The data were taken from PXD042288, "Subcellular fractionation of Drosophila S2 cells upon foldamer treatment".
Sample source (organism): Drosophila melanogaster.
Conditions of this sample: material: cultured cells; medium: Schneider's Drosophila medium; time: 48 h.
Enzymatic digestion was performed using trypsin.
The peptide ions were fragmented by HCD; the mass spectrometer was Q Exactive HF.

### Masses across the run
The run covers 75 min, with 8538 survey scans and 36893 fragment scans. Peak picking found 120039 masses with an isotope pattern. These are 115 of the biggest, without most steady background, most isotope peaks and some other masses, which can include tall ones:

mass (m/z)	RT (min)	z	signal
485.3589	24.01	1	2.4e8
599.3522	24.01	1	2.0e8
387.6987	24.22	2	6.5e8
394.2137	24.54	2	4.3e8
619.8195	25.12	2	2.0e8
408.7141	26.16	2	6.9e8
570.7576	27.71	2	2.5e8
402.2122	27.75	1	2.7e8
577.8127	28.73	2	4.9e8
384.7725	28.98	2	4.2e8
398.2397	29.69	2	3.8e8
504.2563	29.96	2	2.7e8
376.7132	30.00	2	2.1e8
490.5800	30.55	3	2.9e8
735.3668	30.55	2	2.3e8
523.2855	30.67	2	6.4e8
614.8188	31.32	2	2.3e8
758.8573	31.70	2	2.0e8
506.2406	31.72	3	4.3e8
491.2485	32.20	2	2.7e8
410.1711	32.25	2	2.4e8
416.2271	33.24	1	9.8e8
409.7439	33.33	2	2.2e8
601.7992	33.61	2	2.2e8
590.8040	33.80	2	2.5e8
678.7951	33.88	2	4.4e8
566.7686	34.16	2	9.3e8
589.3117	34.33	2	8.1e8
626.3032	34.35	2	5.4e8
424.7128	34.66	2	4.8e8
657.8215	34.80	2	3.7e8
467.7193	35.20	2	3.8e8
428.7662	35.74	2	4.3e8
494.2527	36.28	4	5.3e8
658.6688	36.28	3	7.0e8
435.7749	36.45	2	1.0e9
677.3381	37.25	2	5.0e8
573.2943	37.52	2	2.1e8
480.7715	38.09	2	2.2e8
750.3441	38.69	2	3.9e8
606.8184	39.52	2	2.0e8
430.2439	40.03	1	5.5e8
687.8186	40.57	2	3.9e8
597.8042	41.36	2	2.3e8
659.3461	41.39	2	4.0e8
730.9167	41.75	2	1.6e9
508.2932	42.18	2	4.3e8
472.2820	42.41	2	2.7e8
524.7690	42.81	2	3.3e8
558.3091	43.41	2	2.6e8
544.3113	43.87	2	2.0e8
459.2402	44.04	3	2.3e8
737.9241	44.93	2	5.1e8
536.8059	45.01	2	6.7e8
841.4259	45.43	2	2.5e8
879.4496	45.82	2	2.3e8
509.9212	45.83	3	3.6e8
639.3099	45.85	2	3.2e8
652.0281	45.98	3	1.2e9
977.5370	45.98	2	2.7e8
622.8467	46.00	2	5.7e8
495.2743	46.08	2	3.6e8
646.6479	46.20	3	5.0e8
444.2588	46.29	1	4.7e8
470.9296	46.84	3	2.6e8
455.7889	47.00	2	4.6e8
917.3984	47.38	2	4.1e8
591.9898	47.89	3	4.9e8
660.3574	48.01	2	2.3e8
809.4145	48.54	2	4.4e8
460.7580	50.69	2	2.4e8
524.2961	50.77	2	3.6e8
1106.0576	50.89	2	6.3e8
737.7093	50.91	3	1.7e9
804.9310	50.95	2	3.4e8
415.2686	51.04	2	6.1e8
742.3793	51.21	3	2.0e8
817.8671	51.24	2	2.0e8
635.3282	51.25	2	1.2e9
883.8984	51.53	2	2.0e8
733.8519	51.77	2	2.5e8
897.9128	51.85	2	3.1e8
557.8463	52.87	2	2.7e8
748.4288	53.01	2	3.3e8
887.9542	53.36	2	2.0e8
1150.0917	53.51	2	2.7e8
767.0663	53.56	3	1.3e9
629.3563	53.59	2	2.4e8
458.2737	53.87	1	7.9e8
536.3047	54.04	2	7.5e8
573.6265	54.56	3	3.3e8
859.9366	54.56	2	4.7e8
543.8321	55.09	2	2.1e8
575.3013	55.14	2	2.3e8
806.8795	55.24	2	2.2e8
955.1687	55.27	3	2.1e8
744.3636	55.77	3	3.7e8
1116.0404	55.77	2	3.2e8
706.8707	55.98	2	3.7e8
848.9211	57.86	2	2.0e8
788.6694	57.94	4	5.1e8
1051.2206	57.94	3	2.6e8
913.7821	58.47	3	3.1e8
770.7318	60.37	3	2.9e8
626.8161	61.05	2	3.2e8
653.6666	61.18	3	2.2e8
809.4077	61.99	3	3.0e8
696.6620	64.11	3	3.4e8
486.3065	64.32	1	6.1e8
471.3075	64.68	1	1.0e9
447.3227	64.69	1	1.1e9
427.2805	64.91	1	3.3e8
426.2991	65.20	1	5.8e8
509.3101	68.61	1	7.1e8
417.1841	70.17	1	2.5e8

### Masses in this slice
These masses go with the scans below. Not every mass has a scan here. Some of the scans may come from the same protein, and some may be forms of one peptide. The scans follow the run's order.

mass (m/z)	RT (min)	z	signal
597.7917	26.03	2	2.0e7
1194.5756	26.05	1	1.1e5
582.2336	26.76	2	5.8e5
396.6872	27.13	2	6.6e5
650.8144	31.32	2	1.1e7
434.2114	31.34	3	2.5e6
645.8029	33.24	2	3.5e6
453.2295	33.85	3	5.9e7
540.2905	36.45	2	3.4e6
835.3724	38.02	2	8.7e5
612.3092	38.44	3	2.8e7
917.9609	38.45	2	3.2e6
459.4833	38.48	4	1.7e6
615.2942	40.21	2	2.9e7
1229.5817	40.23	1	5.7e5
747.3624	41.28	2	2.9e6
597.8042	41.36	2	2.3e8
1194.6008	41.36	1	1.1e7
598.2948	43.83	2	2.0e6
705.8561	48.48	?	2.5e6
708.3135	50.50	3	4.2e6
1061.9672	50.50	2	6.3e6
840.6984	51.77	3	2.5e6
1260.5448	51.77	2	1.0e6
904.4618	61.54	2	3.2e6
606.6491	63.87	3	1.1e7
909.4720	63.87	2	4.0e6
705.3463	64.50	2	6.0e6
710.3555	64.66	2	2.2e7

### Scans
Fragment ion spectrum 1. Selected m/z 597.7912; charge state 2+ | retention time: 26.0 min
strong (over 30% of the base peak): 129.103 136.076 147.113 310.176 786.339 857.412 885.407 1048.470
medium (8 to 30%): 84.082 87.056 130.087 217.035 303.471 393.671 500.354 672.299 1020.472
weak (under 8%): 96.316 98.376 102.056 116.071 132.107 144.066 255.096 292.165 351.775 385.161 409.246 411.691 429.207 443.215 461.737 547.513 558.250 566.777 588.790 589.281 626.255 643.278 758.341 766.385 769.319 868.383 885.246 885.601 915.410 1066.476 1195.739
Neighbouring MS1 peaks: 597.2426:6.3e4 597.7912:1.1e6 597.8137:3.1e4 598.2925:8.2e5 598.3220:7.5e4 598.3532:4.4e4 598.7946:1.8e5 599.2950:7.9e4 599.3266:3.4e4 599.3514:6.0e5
Labelled peaks: {"y1 +K": 147.113, "y2 +Y": 310.176, "y3 +V": 409.246, "y6 +ENN": 766.385, "y7(2+) +R": 461.737, "b1 +[Acetyl]-T": 144.066, "b3 +ER": 429.207, "b4 +E": 558.250, "b5 +N": 672.299, "b6 +N": 786.339, "b6(2+)": 393.671, "b7 +V": 885.407, "b7(2+)": 443.215, "b8 +Y": 1048.470, "y1-18": 129.103, "y1-17": 130.087, "y2-18": 292.165, "b2-18": 255.096, "b6-17": 769.319, "b6-17(2+)": 385.161, "b7-17": 868.383, "a1": 116.071, "a6": 758.341, "a7": 857.412, "a8": 1020.472, "prec-18(2+)": 588.790, "prec-17(2+)": 589.281, "immonium K-17": 84.082, "immonium N": 87.056, "immonium E": 102.056, "immonium Y": 136.076}
Assignment: [Acetyl]-TERENNVYK, 99%

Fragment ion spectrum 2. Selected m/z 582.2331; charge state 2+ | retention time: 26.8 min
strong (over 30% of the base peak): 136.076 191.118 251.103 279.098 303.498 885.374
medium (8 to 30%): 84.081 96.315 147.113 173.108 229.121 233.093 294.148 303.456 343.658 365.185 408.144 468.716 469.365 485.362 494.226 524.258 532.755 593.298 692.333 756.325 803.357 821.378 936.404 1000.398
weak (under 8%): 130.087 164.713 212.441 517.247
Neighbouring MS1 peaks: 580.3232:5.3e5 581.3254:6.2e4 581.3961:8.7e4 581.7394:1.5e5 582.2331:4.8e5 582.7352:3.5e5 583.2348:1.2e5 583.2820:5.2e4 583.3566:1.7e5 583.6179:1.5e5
Labelled peaks: {"y1 +K": 147.113, "y2 +M[Oxidation]": 294.148, "y3 +A": 365.185, "y4 +E": 494.226, "y5 +V": 593.298, "y6 +M[Dioxidation]": 756.325, "y7 +E": 885.374, "y8 +D": 1000.398, "b2 +YD": 279.098, "b3 +E": 408.144, "y1-17": 130.087, "y6-64": 692.333, "y7-64": 821.378, "y8-64": 936.404, "a2": 251.103, "int. VE": 229.121, "immonium K-17": 84.081, "immonium Y": 136.076}
Assignment: YDEM[Dioxidation]VEAM[Oxidation]K, 90%

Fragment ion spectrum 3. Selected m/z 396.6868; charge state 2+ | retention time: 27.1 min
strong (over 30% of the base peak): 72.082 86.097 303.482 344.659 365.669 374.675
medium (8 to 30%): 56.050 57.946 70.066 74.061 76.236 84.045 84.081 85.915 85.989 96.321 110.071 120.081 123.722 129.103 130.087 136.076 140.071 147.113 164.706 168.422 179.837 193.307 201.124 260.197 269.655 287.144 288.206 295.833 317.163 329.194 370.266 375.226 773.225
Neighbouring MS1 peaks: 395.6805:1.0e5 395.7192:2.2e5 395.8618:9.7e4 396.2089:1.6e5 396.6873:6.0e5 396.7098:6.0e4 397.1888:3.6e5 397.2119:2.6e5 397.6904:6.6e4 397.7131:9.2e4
Labelled peaks: no assignments
Assignment: none found

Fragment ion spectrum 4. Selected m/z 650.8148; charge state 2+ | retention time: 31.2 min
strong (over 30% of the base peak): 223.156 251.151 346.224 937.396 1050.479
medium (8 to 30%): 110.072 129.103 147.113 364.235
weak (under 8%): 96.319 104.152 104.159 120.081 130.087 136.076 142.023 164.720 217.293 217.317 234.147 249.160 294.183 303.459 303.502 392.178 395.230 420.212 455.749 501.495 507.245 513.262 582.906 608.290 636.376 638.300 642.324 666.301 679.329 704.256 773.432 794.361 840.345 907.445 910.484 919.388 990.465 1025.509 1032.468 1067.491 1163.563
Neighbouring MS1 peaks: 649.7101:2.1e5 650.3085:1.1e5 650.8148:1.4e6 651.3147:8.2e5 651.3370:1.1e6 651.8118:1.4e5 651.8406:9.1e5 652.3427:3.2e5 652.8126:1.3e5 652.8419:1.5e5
Labelled peaks: {"y1 +K": 147.113, "y2 +S": 234.147, "y4 +GE": 420.212, "y5 +S": 507.245, "y6 +T": 608.290, "y7 +A": 679.329, "y8 +C[+58.0055]": 840.345, "y9 +P": 937.396, "y10 +I": 1050.479, "y11 +L": 1163.563, "b2 +HL": 251.151, "b3 +I": 364.235, "b10": 1067.491, "y1-18": 129.103, "y1-17": 130.087, "y9-18": 919.388, "y10-18": 1032.468, "b3-18": 346.224, "a2": 223.156, "immonium H": 110.072}
Assignment: HLIPC[+58.0055]ATSGESK, 90%

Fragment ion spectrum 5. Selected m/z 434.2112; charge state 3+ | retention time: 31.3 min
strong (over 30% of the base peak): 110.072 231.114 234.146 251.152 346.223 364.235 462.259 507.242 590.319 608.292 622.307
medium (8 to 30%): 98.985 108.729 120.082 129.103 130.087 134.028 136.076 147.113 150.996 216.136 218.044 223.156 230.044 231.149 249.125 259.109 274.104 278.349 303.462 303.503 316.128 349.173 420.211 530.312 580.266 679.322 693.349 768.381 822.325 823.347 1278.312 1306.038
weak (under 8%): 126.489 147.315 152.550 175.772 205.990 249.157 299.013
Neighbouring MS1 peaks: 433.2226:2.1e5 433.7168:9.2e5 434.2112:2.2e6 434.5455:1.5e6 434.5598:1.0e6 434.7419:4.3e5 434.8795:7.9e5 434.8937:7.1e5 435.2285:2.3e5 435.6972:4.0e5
Same neutral mass as scan 4, at another charge and at about the same time. The peaks in common include that scan's b2, b3, y1, y2, y4, y5, y6 and y7.
Labelled peaks: {"y1 +K": 147.113, "y2 +S": 234.146, "y4 +GE": 420.211, "y5 +S": 507.242, "y6 +T": 608.292, "y7 +A": 679.322, "b2 +HL": 251.152, "b3 +I": 364.235, "b4(2+) +P": 231.149, "b5 +C[+58.0055]": 622.307, "b6 +A": 693.349, "y1-18": 129.103, "y1-17": 130.087, "y2-18": 216.136, "y8-18": 822.325, "b3-18": 346.223, "a2": 223.156, "int. SGE": 274.104, "immonium H": 110.072}
Assignment: HLIPC[+58.0055]ATSGESK, 90%

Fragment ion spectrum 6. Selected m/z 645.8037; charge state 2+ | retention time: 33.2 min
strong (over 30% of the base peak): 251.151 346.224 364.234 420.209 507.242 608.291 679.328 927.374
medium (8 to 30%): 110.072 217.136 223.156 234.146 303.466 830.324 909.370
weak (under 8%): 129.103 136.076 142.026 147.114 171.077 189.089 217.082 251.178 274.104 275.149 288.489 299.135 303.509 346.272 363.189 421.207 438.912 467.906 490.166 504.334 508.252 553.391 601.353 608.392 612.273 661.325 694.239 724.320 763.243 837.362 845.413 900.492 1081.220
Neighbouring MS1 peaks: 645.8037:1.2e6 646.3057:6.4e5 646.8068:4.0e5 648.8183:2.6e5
Labelled peaks: {"y1 +K": 147.114, "y2 +S": 234.146, "y3 +E": 363.189, "y4 +G": 420.209, "y5 +S": 507.242, "y6 +T": 608.291, "y7 +A": 679.328, "y8 +C[+47.9847]": 830.324, "y9 +P": 927.374, "b2 +HL": 251.151, "b3 +I": 364.234, "y1-18": 129.103, "y9-18": 909.370, "b3-18": 346.224, "a2": 223.156, "int. TS-18": 171.077, "int. TS": 189.089, "int. ES": 217.082, "int. SGE": 274.104, "immonium H": 110.072}
Assignment: HLIPC[+47.9847]ATSGESK, 40%; alternatively none of these, 60%

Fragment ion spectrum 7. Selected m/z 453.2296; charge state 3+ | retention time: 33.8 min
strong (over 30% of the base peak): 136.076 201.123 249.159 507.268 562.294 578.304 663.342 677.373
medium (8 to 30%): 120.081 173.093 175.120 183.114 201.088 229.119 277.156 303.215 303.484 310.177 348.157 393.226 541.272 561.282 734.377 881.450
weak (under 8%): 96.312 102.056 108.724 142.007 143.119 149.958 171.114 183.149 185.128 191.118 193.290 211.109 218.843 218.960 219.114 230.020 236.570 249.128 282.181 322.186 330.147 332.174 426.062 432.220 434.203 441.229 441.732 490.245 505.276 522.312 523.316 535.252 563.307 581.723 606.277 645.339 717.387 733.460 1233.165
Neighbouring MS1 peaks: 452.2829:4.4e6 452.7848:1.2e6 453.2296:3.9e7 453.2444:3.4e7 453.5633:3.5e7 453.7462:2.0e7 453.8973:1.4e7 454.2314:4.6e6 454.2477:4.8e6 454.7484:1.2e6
Labelled peaks: {"y2 +RK": 303.215, "y4 +SD": 505.276, "y5 +G": 562.294, "y6 +T": 663.342, "y6(2+)": 332.174, "y7 +A": 734.377, "y8 +F": 881.450, "y8(2+)": 441.229, "y10(2+) +AE": 541.272, "b2 +YL": 277.156, "y6-18": 645.339, "y8-18(2+)": 432.220, "a2": 249.159, "int. AT": 173.093, "int. LA": 185.128, "int. FA-28": 191.118, "int. AE": 201.088, "int. FA": 219.114, "int. AEF-18": 330.147, "int. AEF": 348.157, "immonium E": 102.056, "immonium F": 120.081, "immonium Y": 136.076}
Assignment: YLAEFATGSDRK, 99%
Looks chimeric with: EVVANAFR (2+), giving y1 175.120, b2 229.119, y2 322.186, y3 393.226, y4 507.268, y5 578.304, y6 677.373

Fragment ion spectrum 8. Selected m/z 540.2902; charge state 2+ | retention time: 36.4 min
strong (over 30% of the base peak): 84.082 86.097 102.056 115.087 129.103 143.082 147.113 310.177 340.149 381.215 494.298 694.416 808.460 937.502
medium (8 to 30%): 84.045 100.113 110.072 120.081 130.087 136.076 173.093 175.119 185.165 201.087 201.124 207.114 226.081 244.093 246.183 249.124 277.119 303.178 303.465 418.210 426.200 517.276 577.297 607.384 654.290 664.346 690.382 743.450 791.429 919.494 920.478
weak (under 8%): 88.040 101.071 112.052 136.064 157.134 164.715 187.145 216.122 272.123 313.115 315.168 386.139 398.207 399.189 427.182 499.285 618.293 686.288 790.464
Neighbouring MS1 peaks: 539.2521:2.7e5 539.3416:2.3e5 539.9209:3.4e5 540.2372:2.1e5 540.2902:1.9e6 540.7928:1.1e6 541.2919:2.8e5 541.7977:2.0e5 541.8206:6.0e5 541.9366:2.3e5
Labelled peaks: {"y1 +K": 147.113, "y2 +Y": 310.177, "y3 +A": 381.215, "y4 +I": 494.298, "y5 +L": 607.384, "y6 +S": 694.416, "y7 +N": 808.460, "y8 +E": 937.502, "b2 +AA": 143.082, "b3 +E": 272.123, "y1-18": 129.103, "y1-17": 130.087, "y7-17": 791.429, "y8-18": 919.494, "y8-17": 920.478, "a2": 115.087, "int. AE-28": 173.093, "int. AE": 201.087, "int. SL": 201.124, "int. EN-18": 226.081, "int. EN": 244.093, "int. NSL": 315.168, "immonium E-18": 84.045, "immonium K-17": 84.082, "immonium L/I": 86.097, "immonium E": 102.056, "immonium Y": 136.076}
Assignment: AAENSLIAYK, 99%

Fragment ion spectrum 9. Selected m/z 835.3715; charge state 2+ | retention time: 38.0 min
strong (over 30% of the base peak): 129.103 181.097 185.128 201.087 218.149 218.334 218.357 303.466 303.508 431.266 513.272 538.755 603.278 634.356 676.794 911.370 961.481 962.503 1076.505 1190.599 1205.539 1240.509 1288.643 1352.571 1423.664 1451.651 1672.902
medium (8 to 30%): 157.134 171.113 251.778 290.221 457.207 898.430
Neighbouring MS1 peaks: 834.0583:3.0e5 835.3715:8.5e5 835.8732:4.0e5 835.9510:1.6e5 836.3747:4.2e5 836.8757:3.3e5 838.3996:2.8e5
Labelled peaks: {"b2 +LA": 185.128, "b5 +EQA": 513.272, "b8 +ERY": 961.481, "b9 +D": 1076.505, "b9(2+)": 538.755, "b10 +E": 1205.539, "b10(2+)": 603.278, "b11 +M[Oxidation]": 1352.571, "b11(2+)": 676.794, "b12 +V": 1451.651, "y2-18": 201.087, "a2": 157.134, "a12": 1423.664}
Assignment: LAEQAERYDEM[Oxidation]VEA, 99%

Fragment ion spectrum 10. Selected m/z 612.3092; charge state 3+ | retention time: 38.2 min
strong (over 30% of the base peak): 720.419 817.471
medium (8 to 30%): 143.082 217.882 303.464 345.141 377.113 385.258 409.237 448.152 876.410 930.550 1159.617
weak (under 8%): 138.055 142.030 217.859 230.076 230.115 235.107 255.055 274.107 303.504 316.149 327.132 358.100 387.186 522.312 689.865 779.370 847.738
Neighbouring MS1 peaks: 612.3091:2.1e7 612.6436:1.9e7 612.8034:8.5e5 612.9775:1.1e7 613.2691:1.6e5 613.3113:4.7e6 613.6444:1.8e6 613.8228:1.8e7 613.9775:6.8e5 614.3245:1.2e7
Labelled peaks: {"y3 +PIR": 385.258, "y4 +H": 522.312, "y6 +PT": 720.419, "y7 +P": 817.471, "y7(2+)": 409.237, "y8 +L": 930.550, "y10 +ND": 1159.617, "b2 +AA": 143.082, "b3 +S": 230.115, "b4 +D": 345.141, "b4-18": 327.132, "int. ND": 230.076, "int. SDI": 316.149, "int. M[Oxidation]ND": 377.113, "int. ASDI": 387.186, "int. AM[Oxidation]ND": 448.152}
Assignment: AASDIAM[Oxidation]NDLPPTHPIR, 99%

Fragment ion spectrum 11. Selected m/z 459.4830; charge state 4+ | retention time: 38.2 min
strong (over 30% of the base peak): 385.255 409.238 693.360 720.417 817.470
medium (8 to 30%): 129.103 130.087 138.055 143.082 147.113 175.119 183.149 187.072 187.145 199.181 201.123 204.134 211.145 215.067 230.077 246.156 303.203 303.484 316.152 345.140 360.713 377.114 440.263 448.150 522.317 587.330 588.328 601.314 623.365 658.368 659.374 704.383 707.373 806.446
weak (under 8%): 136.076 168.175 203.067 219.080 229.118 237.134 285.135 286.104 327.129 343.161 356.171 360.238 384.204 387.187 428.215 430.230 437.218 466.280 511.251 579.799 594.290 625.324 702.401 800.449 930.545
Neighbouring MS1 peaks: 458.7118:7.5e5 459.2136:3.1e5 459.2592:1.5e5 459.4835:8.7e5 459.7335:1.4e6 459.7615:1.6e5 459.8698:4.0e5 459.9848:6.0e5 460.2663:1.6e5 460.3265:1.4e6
Same neutral mass as scan 10, at another charge and at about the same time. Recurring here: scan 10's b2, b4, y3, y4, y6, y7, y7(2+) and y8.
Labelled peaks: {"y1 +R": 175.119, "y3 +PI": 385.255, "y4 +H": 522.317, "y5 +T": 623.365, "y6 +P": 720.417, "y6(2+)": 360.713, "y7 +P": 817.470, "y7(2+)": 409.238, "y8 +L": 930.545, "b2 +AA": 143.082, "b4 +SD": 345.140, "y6-18": 702.401, "y7-17": 800.449, "b4-18": 327.129, "b6-18": 511.251, "int. LP-28": 183.149, "int. DI-28": 201.123, "int. SD": 203.067, "int. LP": 211.145, "int. AM[Oxidation]": 219.080, "int. DI": 229.118, "int. ND": 230.077, "int. SDI": 316.152, "int. NDL": 343.161, "int. M[Oxidation]ND": 377.114, "int. ASDI": 387.187, "int. AM[Oxidation]ND": 448.150}
Assignment: AASDIAM[Oxidation]NDLPPTHPIR, 99%

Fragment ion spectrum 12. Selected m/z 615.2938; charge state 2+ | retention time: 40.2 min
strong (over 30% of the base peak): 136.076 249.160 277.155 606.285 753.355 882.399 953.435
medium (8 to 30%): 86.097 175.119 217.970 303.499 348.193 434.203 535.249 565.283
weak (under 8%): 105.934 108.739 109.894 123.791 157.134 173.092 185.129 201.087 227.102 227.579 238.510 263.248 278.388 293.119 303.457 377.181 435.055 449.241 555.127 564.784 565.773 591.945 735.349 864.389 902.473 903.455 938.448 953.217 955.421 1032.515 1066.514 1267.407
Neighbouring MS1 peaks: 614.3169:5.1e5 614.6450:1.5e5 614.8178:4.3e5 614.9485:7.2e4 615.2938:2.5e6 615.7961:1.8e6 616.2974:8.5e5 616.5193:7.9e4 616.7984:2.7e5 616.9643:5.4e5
Relative to scan 7, the neutral mass is about 128.09 Da lighter. Shared peaks include that scan's b2. Moved by the same mass: that scan's y2 to 175.119 (y1 here), y4 to 377.181 (y3 here), y5 to 434.203 (y4 here), y6 to 535.249 (y5 here), y7 to 606.285 (y6 here).
Labelled peaks: {"y1 +R": 175.119, "y3 +SD": 377.181, "y4 +G": 434.203, "y5 +T": 535.249, "y6 +A": 606.285, "y7 +F": 753.355, "y8 +E": 882.399, "y9 +A": 953.435, "y10 +L": 1066.514, "b2 +YL": 277.155, "b3 +A": 348.193, "y7-18": 735.349, "y8-18": 864.389, "a2": 249.160, "int. LA-28": 157.134, "int. AT": 173.092, "int. LA": 185.129, "int. AE": 201.087, "immonium L/I": 86.097, "immonium Y": 136.076}
Assignment: YLAEFATGSDR, 99%

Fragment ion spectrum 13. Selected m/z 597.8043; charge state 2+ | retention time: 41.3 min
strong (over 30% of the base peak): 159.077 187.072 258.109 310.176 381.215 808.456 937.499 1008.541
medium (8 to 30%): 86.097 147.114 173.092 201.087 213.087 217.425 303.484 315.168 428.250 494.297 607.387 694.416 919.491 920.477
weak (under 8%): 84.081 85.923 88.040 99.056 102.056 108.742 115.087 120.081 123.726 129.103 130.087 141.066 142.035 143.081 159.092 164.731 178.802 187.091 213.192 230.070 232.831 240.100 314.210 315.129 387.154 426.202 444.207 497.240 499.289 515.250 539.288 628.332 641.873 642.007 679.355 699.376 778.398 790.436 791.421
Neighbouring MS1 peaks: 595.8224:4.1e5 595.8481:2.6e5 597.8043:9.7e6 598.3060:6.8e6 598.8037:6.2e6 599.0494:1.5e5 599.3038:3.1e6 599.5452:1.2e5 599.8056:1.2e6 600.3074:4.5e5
Against scan 8, the neutral mass is about 115.03 Da heavier. The peaks in common include that scan's y1, y2, y3, y4, y5, y6, y7 and y8. Moved by the same mass: scan 8's b2 to 258.109 (b3 here), b3 to 387.154 (b4 here).
Labelled peaks: {"y1 +K": 147.114, "y2 +Y": 310.176, "y3 +A": 381.215, "y4 +I": 494.297, "y5 +L": 607.387, "y6 +S": 694.416, "y7 +N": 808.456, "y8 +E": 937.499, "y9 +A": 1008.541, "b2 +DA": 187.072, "b3 +A": 258.109, "b4 +E": 387.154, "y1-18": 129.103, "y1-17": 130.087, "y7-18": 790.436, "y7-17": 791.421, "y8-18": 919.491, "y8-17": 920.477, "b3-18": 240.100, "a1": 88.040, "a2": 159.077, "int. AA-28": 115.087, "int. AA": 143.081, "int. AE-28": 173.092, "int. AE": 201.087, "int. SLI": 314.210, "int. AEN": 315.129, "int. NSL": 315.168, "int. NSLI": 428.250, "int. ENSL": 444.207, "immonium K-17": 84.081, "immonium L/I": 86.097, "immonium E": 102.056}
Assignment: DAAENSLIAYK, 99%

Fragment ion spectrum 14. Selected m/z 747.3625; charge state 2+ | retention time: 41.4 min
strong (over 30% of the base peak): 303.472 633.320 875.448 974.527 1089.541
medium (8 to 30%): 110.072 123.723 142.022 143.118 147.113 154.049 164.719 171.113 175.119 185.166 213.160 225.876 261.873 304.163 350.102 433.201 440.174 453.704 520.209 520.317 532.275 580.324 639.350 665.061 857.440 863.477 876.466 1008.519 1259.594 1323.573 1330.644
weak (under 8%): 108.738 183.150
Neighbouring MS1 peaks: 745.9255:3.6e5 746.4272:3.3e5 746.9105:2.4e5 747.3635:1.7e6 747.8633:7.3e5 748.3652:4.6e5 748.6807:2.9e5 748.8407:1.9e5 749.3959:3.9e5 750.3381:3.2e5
Labelled peaks: {"y1 +R": 175.119, "y2 +E": 304.163, "y3 +E": 433.201, "y4 +V": 532.275, "y5 +T": 633.320, "y7 +EL": 875.448, "y8 +V": 974.527, "y9 +D": 1089.541, "b2 +VA": 171.113, "b5 +SM[Oxidation]D": 520.209, "y7-18": 857.440, "y12-64": 1330.644, "a2": 143.118, "int. SM[Oxidation]D": 350.102}
Assignment: VASM[Oxidation]DVELTVEER, 99%

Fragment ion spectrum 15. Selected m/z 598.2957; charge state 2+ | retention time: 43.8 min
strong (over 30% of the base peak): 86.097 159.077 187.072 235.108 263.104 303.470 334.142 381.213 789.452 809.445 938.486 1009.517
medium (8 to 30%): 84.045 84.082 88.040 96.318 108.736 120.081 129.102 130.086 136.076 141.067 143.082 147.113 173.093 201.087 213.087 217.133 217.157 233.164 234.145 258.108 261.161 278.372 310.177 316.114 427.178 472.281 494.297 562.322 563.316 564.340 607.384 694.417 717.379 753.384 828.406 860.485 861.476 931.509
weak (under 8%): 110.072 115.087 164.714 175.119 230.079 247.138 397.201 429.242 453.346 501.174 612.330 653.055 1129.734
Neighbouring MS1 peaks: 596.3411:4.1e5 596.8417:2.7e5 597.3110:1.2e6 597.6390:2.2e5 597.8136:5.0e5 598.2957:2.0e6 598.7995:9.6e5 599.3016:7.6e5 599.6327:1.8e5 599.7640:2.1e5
Compared with scan 13, this peptide measures about 0.98 Da heavier. Recurring here: scan 13's b2, b3, y1, y2, y3, y4, y5 and y6. Shifted by that mass: scan 13's y7 to 809.445, y8 to 938.486, y9 to 1009.517.
Labelled peaks: {"y1 +K": 147.113, "y2 +Y": 310.177, "y3 +A": 381.213, "y4 +I": 494.297, "y5 +L": 607.384, "y6 +S": 694.417, "y7 +N[Deamidated]": 809.445, "y8 +E": 938.486, "y9 +A": 1009.517, "b2 +DA": 187.072, "b3 +A": 258.108, "y1-18": 129.102, "y1-17": 130.086, "a1": 88.040, "a2": 159.077, "int. AA-28": 115.087, "int. AA": 143.082, "int. AE-28": 173.093, "int. AE": 201.087, "int. AY": 235.108, "int. AEN[Deamidated]": 316.114, "immonium E-18": 84.045, "immonium K-17": 84.082, "immonium L/I": 86.097, "immonium Y": 136.076}
Assignment: DAAEN[Deamidated]SLIAYK, 99%

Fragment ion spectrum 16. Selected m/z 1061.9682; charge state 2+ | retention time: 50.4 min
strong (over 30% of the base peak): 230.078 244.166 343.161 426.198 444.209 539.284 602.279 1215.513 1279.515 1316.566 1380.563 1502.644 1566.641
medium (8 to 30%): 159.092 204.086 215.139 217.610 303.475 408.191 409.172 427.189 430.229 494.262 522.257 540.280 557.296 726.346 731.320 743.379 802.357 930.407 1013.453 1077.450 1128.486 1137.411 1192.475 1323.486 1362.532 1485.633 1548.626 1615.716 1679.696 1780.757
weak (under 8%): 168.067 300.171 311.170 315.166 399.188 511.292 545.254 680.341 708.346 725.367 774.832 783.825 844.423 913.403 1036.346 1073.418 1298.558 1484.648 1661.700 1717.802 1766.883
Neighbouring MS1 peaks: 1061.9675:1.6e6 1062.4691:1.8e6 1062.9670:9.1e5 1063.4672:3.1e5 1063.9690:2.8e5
Labelled peaks: {"y2 +PK": 244.166, "y4 +GE": 430.229, "y5 +D": 545.254, "y6 +G": 602.279, "y7 +E": 731.320, "y8 +A": 802.357, "y9 +Q": 930.407, "y10 +M[Oxidation]": 1077.450, "y11 +D": 1192.475, "y12 +S": 1279.515, "y13 +T": 1380.563, "y14 +W": 1566.641, "y14(2+)": 783.825, "y15 +L": 1679.696, "y16 +T": 1780.757, "b2 +DN": 230.078, "b3 +L": 343.161, "b4 +T": 444.209, "b5 +L": 557.296, "b6 +W": 743.379, "b7 +T": 844.423, "y9-17": 913.403, "y10-64": 1013.453, "y11-64": 1128.486, "y12-64": 1215.513, "y13-64": 1316.566, "y13-18": 1362.532, "y14-64": 1502.644, "y14-18": 1548.626, "y15-64": 1615.716, "y15-18": 1661.700, "b4-18": 426.198, "b4-17": 427.189, "b5-18": 539.284, "b6-18": 725.367, "b6-17": 726.346, "a3": 315.166, "int. LT": 215.139, "int. LW": 300.171, "immonium W": 159.092}
Assignment: DNLTLWTSDM[Oxidation]QAEGDGEPK, 99%

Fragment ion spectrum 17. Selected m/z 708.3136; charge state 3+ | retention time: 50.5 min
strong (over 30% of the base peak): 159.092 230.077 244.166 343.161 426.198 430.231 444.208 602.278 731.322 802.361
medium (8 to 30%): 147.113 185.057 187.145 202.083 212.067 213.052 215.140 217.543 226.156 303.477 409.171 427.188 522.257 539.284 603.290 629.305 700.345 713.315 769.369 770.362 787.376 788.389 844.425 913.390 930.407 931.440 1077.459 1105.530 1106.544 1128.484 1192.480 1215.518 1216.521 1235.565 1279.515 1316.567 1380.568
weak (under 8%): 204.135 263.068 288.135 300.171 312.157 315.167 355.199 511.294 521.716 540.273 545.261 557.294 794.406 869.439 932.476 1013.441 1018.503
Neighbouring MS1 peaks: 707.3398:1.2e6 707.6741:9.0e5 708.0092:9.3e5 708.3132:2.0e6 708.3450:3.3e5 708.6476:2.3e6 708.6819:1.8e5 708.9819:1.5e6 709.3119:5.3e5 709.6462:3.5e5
The same neutral mass as scan 16, at another charge and at about the same time. The peaks in common include scan 16's y6, y7, y8, y9, y10, y11, y12 and y13.
Labelled peaks: {"y1 +K": 147.113, "y2 +P": 244.166, "y4 +GE": 430.231, "y5 +D": 545.261, "y6 +G": 602.278, "y7 +E": 731.322, "y8 +A": 802.361, "y9 +Q": 930.407, "y10 +M[Oxidation]": 1077.459, "y11 +D": 1192.480, "y12 +S": 1279.515, "y13 +T": 1380.568, "b2 +DN": 230.077, "b3 +L": 343.161, "b4 +T": 444.208, "b5 +L": 557.294, "b7 +WT": 844.425, "y2-18": 226.156, "y3-18": 355.199, "y7-18": 713.315, "y9-17": 913.390, "y11-64": 1128.484, "y12-64": 1215.518, "y13-64": 1316.567, "b2-18": 212.067, "b2-17": 213.052, "b4-18": 426.198, "b4-17": 427.188, "b5-18": 539.284, "b5-17": 540.273, "a2": 202.083, "a3": 315.167, "int. LT-28": 187.145, "int. LT": 215.140, "int. DM[Oxidation]": 263.068, "int. WT": 288.135, "int. LW": 300.171, "immonium W": 159.092, "y12-64 iso1": 1216.521}
Assignment: DNLTLWTSDM[Oxidation]QAEGDGEPK, 99%
Looks chimeric with: HTFSGVASVESSSGEAFHVGK (3+), giving y2 204.135, b6 629.305, b7 700.345, b8 787.376, y10 1018.503, y11 1105.530

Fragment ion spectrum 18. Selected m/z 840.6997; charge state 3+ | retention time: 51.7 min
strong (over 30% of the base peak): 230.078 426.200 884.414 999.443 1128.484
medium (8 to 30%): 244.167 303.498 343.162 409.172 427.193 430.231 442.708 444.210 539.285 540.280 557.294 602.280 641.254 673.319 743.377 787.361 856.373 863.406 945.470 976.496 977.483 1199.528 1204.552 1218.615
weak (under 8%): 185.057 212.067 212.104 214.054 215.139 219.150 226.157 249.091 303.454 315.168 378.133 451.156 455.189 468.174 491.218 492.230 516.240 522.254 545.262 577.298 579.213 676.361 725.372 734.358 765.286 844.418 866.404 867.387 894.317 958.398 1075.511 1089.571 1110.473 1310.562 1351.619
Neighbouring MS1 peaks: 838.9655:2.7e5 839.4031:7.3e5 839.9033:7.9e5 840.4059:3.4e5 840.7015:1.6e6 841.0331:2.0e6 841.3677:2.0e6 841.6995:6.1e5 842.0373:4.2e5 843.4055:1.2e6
Labelled peaks: {"y2 +PK": 244.167, "y4 +GE": 430.231, "y5 +D": 545.262, "y6 +G": 602.280, "y7 +A": 673.319, "y8 +N": 787.361, "y9 +P": 884.414, "y9(2+)": 442.708, "y10 +D": 999.443, "y11 +E": 1128.484, "y12 +A": 1199.528, "b2 +DN": 230.078, "b3 +L": 343.162, "b4 +T": 444.210, "b5 +L": 557.294, "b6 +W": 743.377, "b7 +T": 844.418, "y2-18": 226.157, "y9-18": 866.404, "y9-17": 867.387, "y10-18(2+)": 491.218, "y11-18": 1110.473, "y13-17": 1310.562, "b2-18": 212.067, "b4-18": 426.200, "b5-18": 539.285, "a3": 315.168, "int. PN": 212.104, "int. LT": 215.139, "int. PNAGD": 455.189}
Assignment: DNLTLWTSDM[Oxidation]QAEDPNAGDGEPK, 99%

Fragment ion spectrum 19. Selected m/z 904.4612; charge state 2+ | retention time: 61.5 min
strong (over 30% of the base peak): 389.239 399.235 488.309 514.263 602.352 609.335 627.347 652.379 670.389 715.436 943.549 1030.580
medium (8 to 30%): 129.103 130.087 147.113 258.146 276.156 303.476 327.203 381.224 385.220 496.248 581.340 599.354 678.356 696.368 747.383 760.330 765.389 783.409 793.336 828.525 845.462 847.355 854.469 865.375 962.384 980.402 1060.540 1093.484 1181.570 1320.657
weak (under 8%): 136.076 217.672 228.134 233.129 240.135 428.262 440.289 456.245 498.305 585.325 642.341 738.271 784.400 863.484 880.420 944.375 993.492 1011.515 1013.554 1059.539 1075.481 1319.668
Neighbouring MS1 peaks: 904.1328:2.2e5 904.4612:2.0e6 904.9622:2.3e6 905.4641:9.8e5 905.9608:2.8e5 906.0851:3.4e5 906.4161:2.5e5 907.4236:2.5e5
Labelled peaks: {"y1 +K": 147.113, "y2 +E": 276.156, "y3 +L": 389.239, "y4 +V": 488.309, "y5 +N": 602.352, "y6 +L": 715.436, "y7 +I": 828.525, "y8 +D": 943.549, "y9 +S": 1030.580, "y10 +C[+47.9847]": 1181.570, "b3 +ELR": 399.235, "b4 +D": 514.263, "b5 +I": 627.347, "b7 +C[+47.9847]S": 865.375, "b8 +D": 980.402, "b9 +I": 1093.484, "y1-18": 129.103, "y1-17": 130.087, "y2-18": 258.146, "y5-17": 585.325, "y9-17": 1013.554, "b3-18": 381.224, "b4-18": 496.248, "b5-18": 609.335, "b6-18": 760.330, "b8-18": 962.384, "b9-18": 1075.481, "a5": 599.354, "int. LN": 228.134, "int. LNV": 327.203, "int. LRD": 385.220, "int. ILNV": 440.289, "int. DILN": 456.245, "int. LRDI": 498.305}
Assignment: ELRDIC[+47.9847]SDILNVLEK, 40%; alternatively none of these, 60%

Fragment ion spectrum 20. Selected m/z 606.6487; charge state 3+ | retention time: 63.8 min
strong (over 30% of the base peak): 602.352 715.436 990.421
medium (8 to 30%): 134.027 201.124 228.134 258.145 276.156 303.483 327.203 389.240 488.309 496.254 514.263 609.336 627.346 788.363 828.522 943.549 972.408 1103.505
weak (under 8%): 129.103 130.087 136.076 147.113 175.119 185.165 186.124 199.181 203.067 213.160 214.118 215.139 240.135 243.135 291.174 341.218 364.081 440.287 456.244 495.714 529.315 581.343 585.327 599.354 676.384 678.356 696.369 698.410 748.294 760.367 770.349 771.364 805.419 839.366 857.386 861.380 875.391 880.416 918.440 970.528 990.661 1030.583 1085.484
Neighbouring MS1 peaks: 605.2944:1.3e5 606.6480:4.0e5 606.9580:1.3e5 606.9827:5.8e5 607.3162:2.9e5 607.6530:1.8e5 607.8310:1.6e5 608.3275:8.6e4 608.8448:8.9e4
Labelled peaks: {"y1 +K": 147.113, "y2 +E": 276.156, "y3 +L": 389.240, "y4 +V": 488.309, "y5 +N": 602.352, "y6 +L": 715.436, "y7 +I": 828.522, "y8 +D": 943.549, "y9 +S": 1030.583, "b2 +EL": 243.135, "b4 +RD": 514.263, "b5 +I": 627.346, "b6 +C[+58.0055]": 788.363, "b7 +S": 875.391, "b8 +D": 990.421, "b8(2+)": 495.714, "b9 +I": 1103.505, "y1-18": 129.103, "y1-17": 130.087, "y2-18": 258.145, "y5-17": 585.327, "y6-17": 698.410, "b4-18": 496.254, "b5-18": 609.336, "b6-18": 770.349, "b7-18": 857.386, "b8-18": 972.408, "a2": 215.139, "a5": 599.354, "a6": 760.367, "int. VL-28": 185.165, "int. NV-28": 186.124, "int. SD": 203.067, "int. VL": 213.160, "int. NV": 214.118, "int. LN": 228.134, "int. LNV": 327.203, "int. ILN": 341.218, "int. C[+58.0055]SD": 364.081, "int. ILNV": 440.287, "int. DILN": 456.244}
Assignment: ELRDIC[+58.0055]SDILNVLEK, 90%

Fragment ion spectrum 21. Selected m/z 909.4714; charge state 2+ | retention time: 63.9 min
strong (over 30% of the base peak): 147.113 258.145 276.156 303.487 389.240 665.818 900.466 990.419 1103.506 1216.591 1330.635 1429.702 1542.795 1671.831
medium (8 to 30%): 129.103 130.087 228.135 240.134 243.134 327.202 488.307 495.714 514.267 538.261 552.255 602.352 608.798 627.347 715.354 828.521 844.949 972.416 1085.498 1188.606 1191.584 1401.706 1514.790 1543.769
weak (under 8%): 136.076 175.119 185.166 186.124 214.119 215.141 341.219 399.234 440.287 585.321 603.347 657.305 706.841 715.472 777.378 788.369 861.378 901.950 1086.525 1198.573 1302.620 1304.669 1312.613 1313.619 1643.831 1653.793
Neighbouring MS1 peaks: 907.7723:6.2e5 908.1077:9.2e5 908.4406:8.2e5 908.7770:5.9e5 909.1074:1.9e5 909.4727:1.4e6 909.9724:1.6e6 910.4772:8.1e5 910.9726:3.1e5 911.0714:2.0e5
Same neutral mass as scan 20, at another charge and at about the same time. The peaks in common include scan 20's b8(2+), b9, y1, y2, y3, y4, y5 and y7.
Labelled peaks: {"y1 +K": 147.113, "y2 +E": 276.156, "y3 +L": 389.240, "y4 +V": 488.307, "y5 +N": 602.352, "y7 +IL": 828.521, "y10 +C[+58.0055]SD": 1191.584, "y11 +I": 1304.669, "y14(2+) +LRD": 844.949, "b2 +EL": 243.134, "b3 +R": 399.234, "b4 +D": 514.267, "b5 +I": 627.347, "b6 +C[+58.0055]": 788.369, "b8 +SD": 990.419, "b8(2+)": 495.714, "b9 +I": 1103.506, "b9(2+)": 552.255, "b10 +L": 1216.591, "b10(2+)": 608.798, "b11 +N": 1330.635, "b11(2+)": 665.818, "b12 +V": 1429.702, "b12(2+)": 715.354, "b13 +L": 1542.795, "b14 +E": 1671.831, "y1-18": 129.103, "y1-17": 130.087, "y2-18": 258.145, "y5-17": 585.321, "y12-18": 1401.706, "b8-18": 972.416, "b9-18": 1085.498, "b10-18": 1198.573, "b11-18": 1312.613, "b11-17(2+)": 657.305, "b12-17(2+)": 706.841, "a2": 215.141, "a13": 1514.790, "a14": 1643.831, "prec-18(2+)": 900.466, "int. NV-28": 186.124, "int. NV": 214.119, "int. LN": 228.135, "int. LNV": 327.202, "int. ILN": 341.219, "int. ILNV": 440.287, "b11-18 iso1": 1313.619}
Assignment: ELRDIC[+58.0055]SDILNVLEK, 90%

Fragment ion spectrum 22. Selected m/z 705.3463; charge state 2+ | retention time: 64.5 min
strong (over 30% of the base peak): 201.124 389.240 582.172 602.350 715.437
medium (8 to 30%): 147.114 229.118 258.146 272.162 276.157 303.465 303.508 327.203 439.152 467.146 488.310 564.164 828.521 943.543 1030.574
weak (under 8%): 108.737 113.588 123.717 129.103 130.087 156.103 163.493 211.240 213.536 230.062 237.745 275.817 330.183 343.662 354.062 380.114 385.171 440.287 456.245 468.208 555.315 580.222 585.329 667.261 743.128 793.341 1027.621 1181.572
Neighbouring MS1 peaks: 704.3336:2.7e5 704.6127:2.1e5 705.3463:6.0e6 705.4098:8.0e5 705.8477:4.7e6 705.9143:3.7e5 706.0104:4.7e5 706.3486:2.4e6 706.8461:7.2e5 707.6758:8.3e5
Labelled peaks: {"y1 +K": 147.114, "y2 +E": 276.157, "y3 +L": 389.240, "y4 +V": 488.310, "y5 +N": 602.350, "y6 +L": 715.437, "y7 +I": 828.521, "y8 +D": 943.543, "y9 +S": 1030.574, "y10 +C[+47.9847]": 1181.572, "b2 +DI": 229.118, "b3 +C[+47.9847]": 380.114, "b4 +S": 467.146, "b5 +D": 582.172, "y1-18": 129.103, "y1-17": 130.087, "y2-18": 258.146, "y5-17": 585.329, "b5-18": 564.164, "a2": 201.124, "a4": 439.152, "int. LNV": 327.203, "int. C[+47.9847]SD": 354.062, "int. ILNV": 440.287, "int. DILN": 456.245}
Assignment: DIC[+47.9847]SDILNVLEK, 40%; alternatively none of these, 60%

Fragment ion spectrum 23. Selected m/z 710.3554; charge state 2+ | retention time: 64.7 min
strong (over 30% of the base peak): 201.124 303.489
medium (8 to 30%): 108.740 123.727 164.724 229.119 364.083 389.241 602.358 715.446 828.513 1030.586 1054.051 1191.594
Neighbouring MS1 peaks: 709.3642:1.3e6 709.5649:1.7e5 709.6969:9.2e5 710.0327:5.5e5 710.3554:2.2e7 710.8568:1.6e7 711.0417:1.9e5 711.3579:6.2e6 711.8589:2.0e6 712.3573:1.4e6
Compared with scan 20, this peptide measures about 398.23 Da lighter. Recurring here: scan 20's y3, y5, y6, y7 and y9. Moved by the same mass: that scan's b5 to 229.119 (b2 here).
Labelled peaks: {"y3 +LEK": 389.241, "y5 +NV": 602.358, "y6 +L": 715.446, "y7 +I": 828.513, "y9 +SD": 1030.586, "y10 +C[+58.0055]": 1191.594, "b2 +DI": 229.119, "a2": 201.124, "int. C[+58.0055]SD": 364.083}
Assignment: DIC[+58.0055]SDILNVLEK, 90%

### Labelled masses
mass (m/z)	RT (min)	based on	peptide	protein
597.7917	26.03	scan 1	[Acetyl]-TERENNVYK	14-3-3epsilon
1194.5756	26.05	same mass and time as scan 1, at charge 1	[Acetyl]-TERENNVYK	14-3-3epsilon
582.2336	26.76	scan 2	YDEM[Dioxidation]VEAM[Oxidation]K	14-3-3epsilon
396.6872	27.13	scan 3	not assigned	-
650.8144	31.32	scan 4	HLIPC[+58.0055]ATSGESK	14-3-3epsilon
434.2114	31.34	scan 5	HLIPC[+58.0055]ATSGESK	14-3-3epsilon
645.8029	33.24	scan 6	HLIPC[+47.9847]ATSGESK (only a guess)	14-3-3epsilon, if the peptide is right
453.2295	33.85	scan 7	YLAEFATGSDRK	14-3-3epsilon
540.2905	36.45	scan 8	AAENSLIAYK	14-3-3epsilon
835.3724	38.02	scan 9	LAEQAERYDEM[Oxidation]VEA	14-3-3epsilon
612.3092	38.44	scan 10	AASDIAM[Oxidation]NDLPPTHPIR	14-3-3epsilon
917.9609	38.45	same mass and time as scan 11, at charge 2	AASDIAM[Oxidation]NDLPPTHPIR	14-3-3epsilon
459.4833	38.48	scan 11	AASDIAM[Oxidation]NDLPPTHPIR	14-3-3epsilon
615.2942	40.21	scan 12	YLAEFATGSDR	14-3-3epsilon
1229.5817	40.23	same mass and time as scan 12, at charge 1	YLAEFATGSDR	14-3-3epsilon
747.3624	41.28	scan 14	VASM[Oxidation]DVELTVEER	14-3-3epsilon
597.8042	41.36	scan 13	DAAENSLIAYK	14-3-3epsilon
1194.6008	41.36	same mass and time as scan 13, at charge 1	DAAENSLIAYK	14-3-3epsilon
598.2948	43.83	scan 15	DAAEN[Deamidated]SLIAYK	14-3-3epsilon
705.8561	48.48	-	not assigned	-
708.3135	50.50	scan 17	DNLTLWTSDM[Oxidation]QAEGDGEPK	a variant or close relative of 14-3-3epsilon
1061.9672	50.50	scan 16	DNLTLWTSDM[Oxidation]QAEGDGEPK	a variant or close relative of 14-3-3epsilon
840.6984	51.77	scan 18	DNLTLWTSDM[Oxidation]QAEDPNAGDGEPK	a variant or close relative of 14-3-3epsilon
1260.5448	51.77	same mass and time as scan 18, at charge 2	DNLTLWTSDM[Oxidation]QAEDPNAGDGEPK	a variant or close relative of 14-3-3epsilon
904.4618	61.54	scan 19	ELRDIC[+47.9847]SDILNVLEK (only a guess)	14-3-3epsilon, if the peptide is right
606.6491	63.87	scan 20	ELRDIC[+58.0055]SDILNVLEK	14-3-3epsilon
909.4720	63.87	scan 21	ELRDIC[+58.0055]SDILNVLEK	14-3-3epsilon
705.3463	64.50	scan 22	DIC[+47.9847]SDILNVLEK (only a guess)	14-3-3epsilon, if the peptide is right
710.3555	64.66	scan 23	DIC[+58.0055]SDILNVLEK	14-3-3epsilon

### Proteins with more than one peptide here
- Scans 1, 2, 4, 5, 7, 8, 9, 10, 11, 12, 13, 14, 15, 16, 17, 18, 20, 21 and 23: 14 peptides of 14-3-3 protein epsilon (14-3-3epsilon, P92177) or of its close relatives. Scans 6, 19 and 22 may belong here too.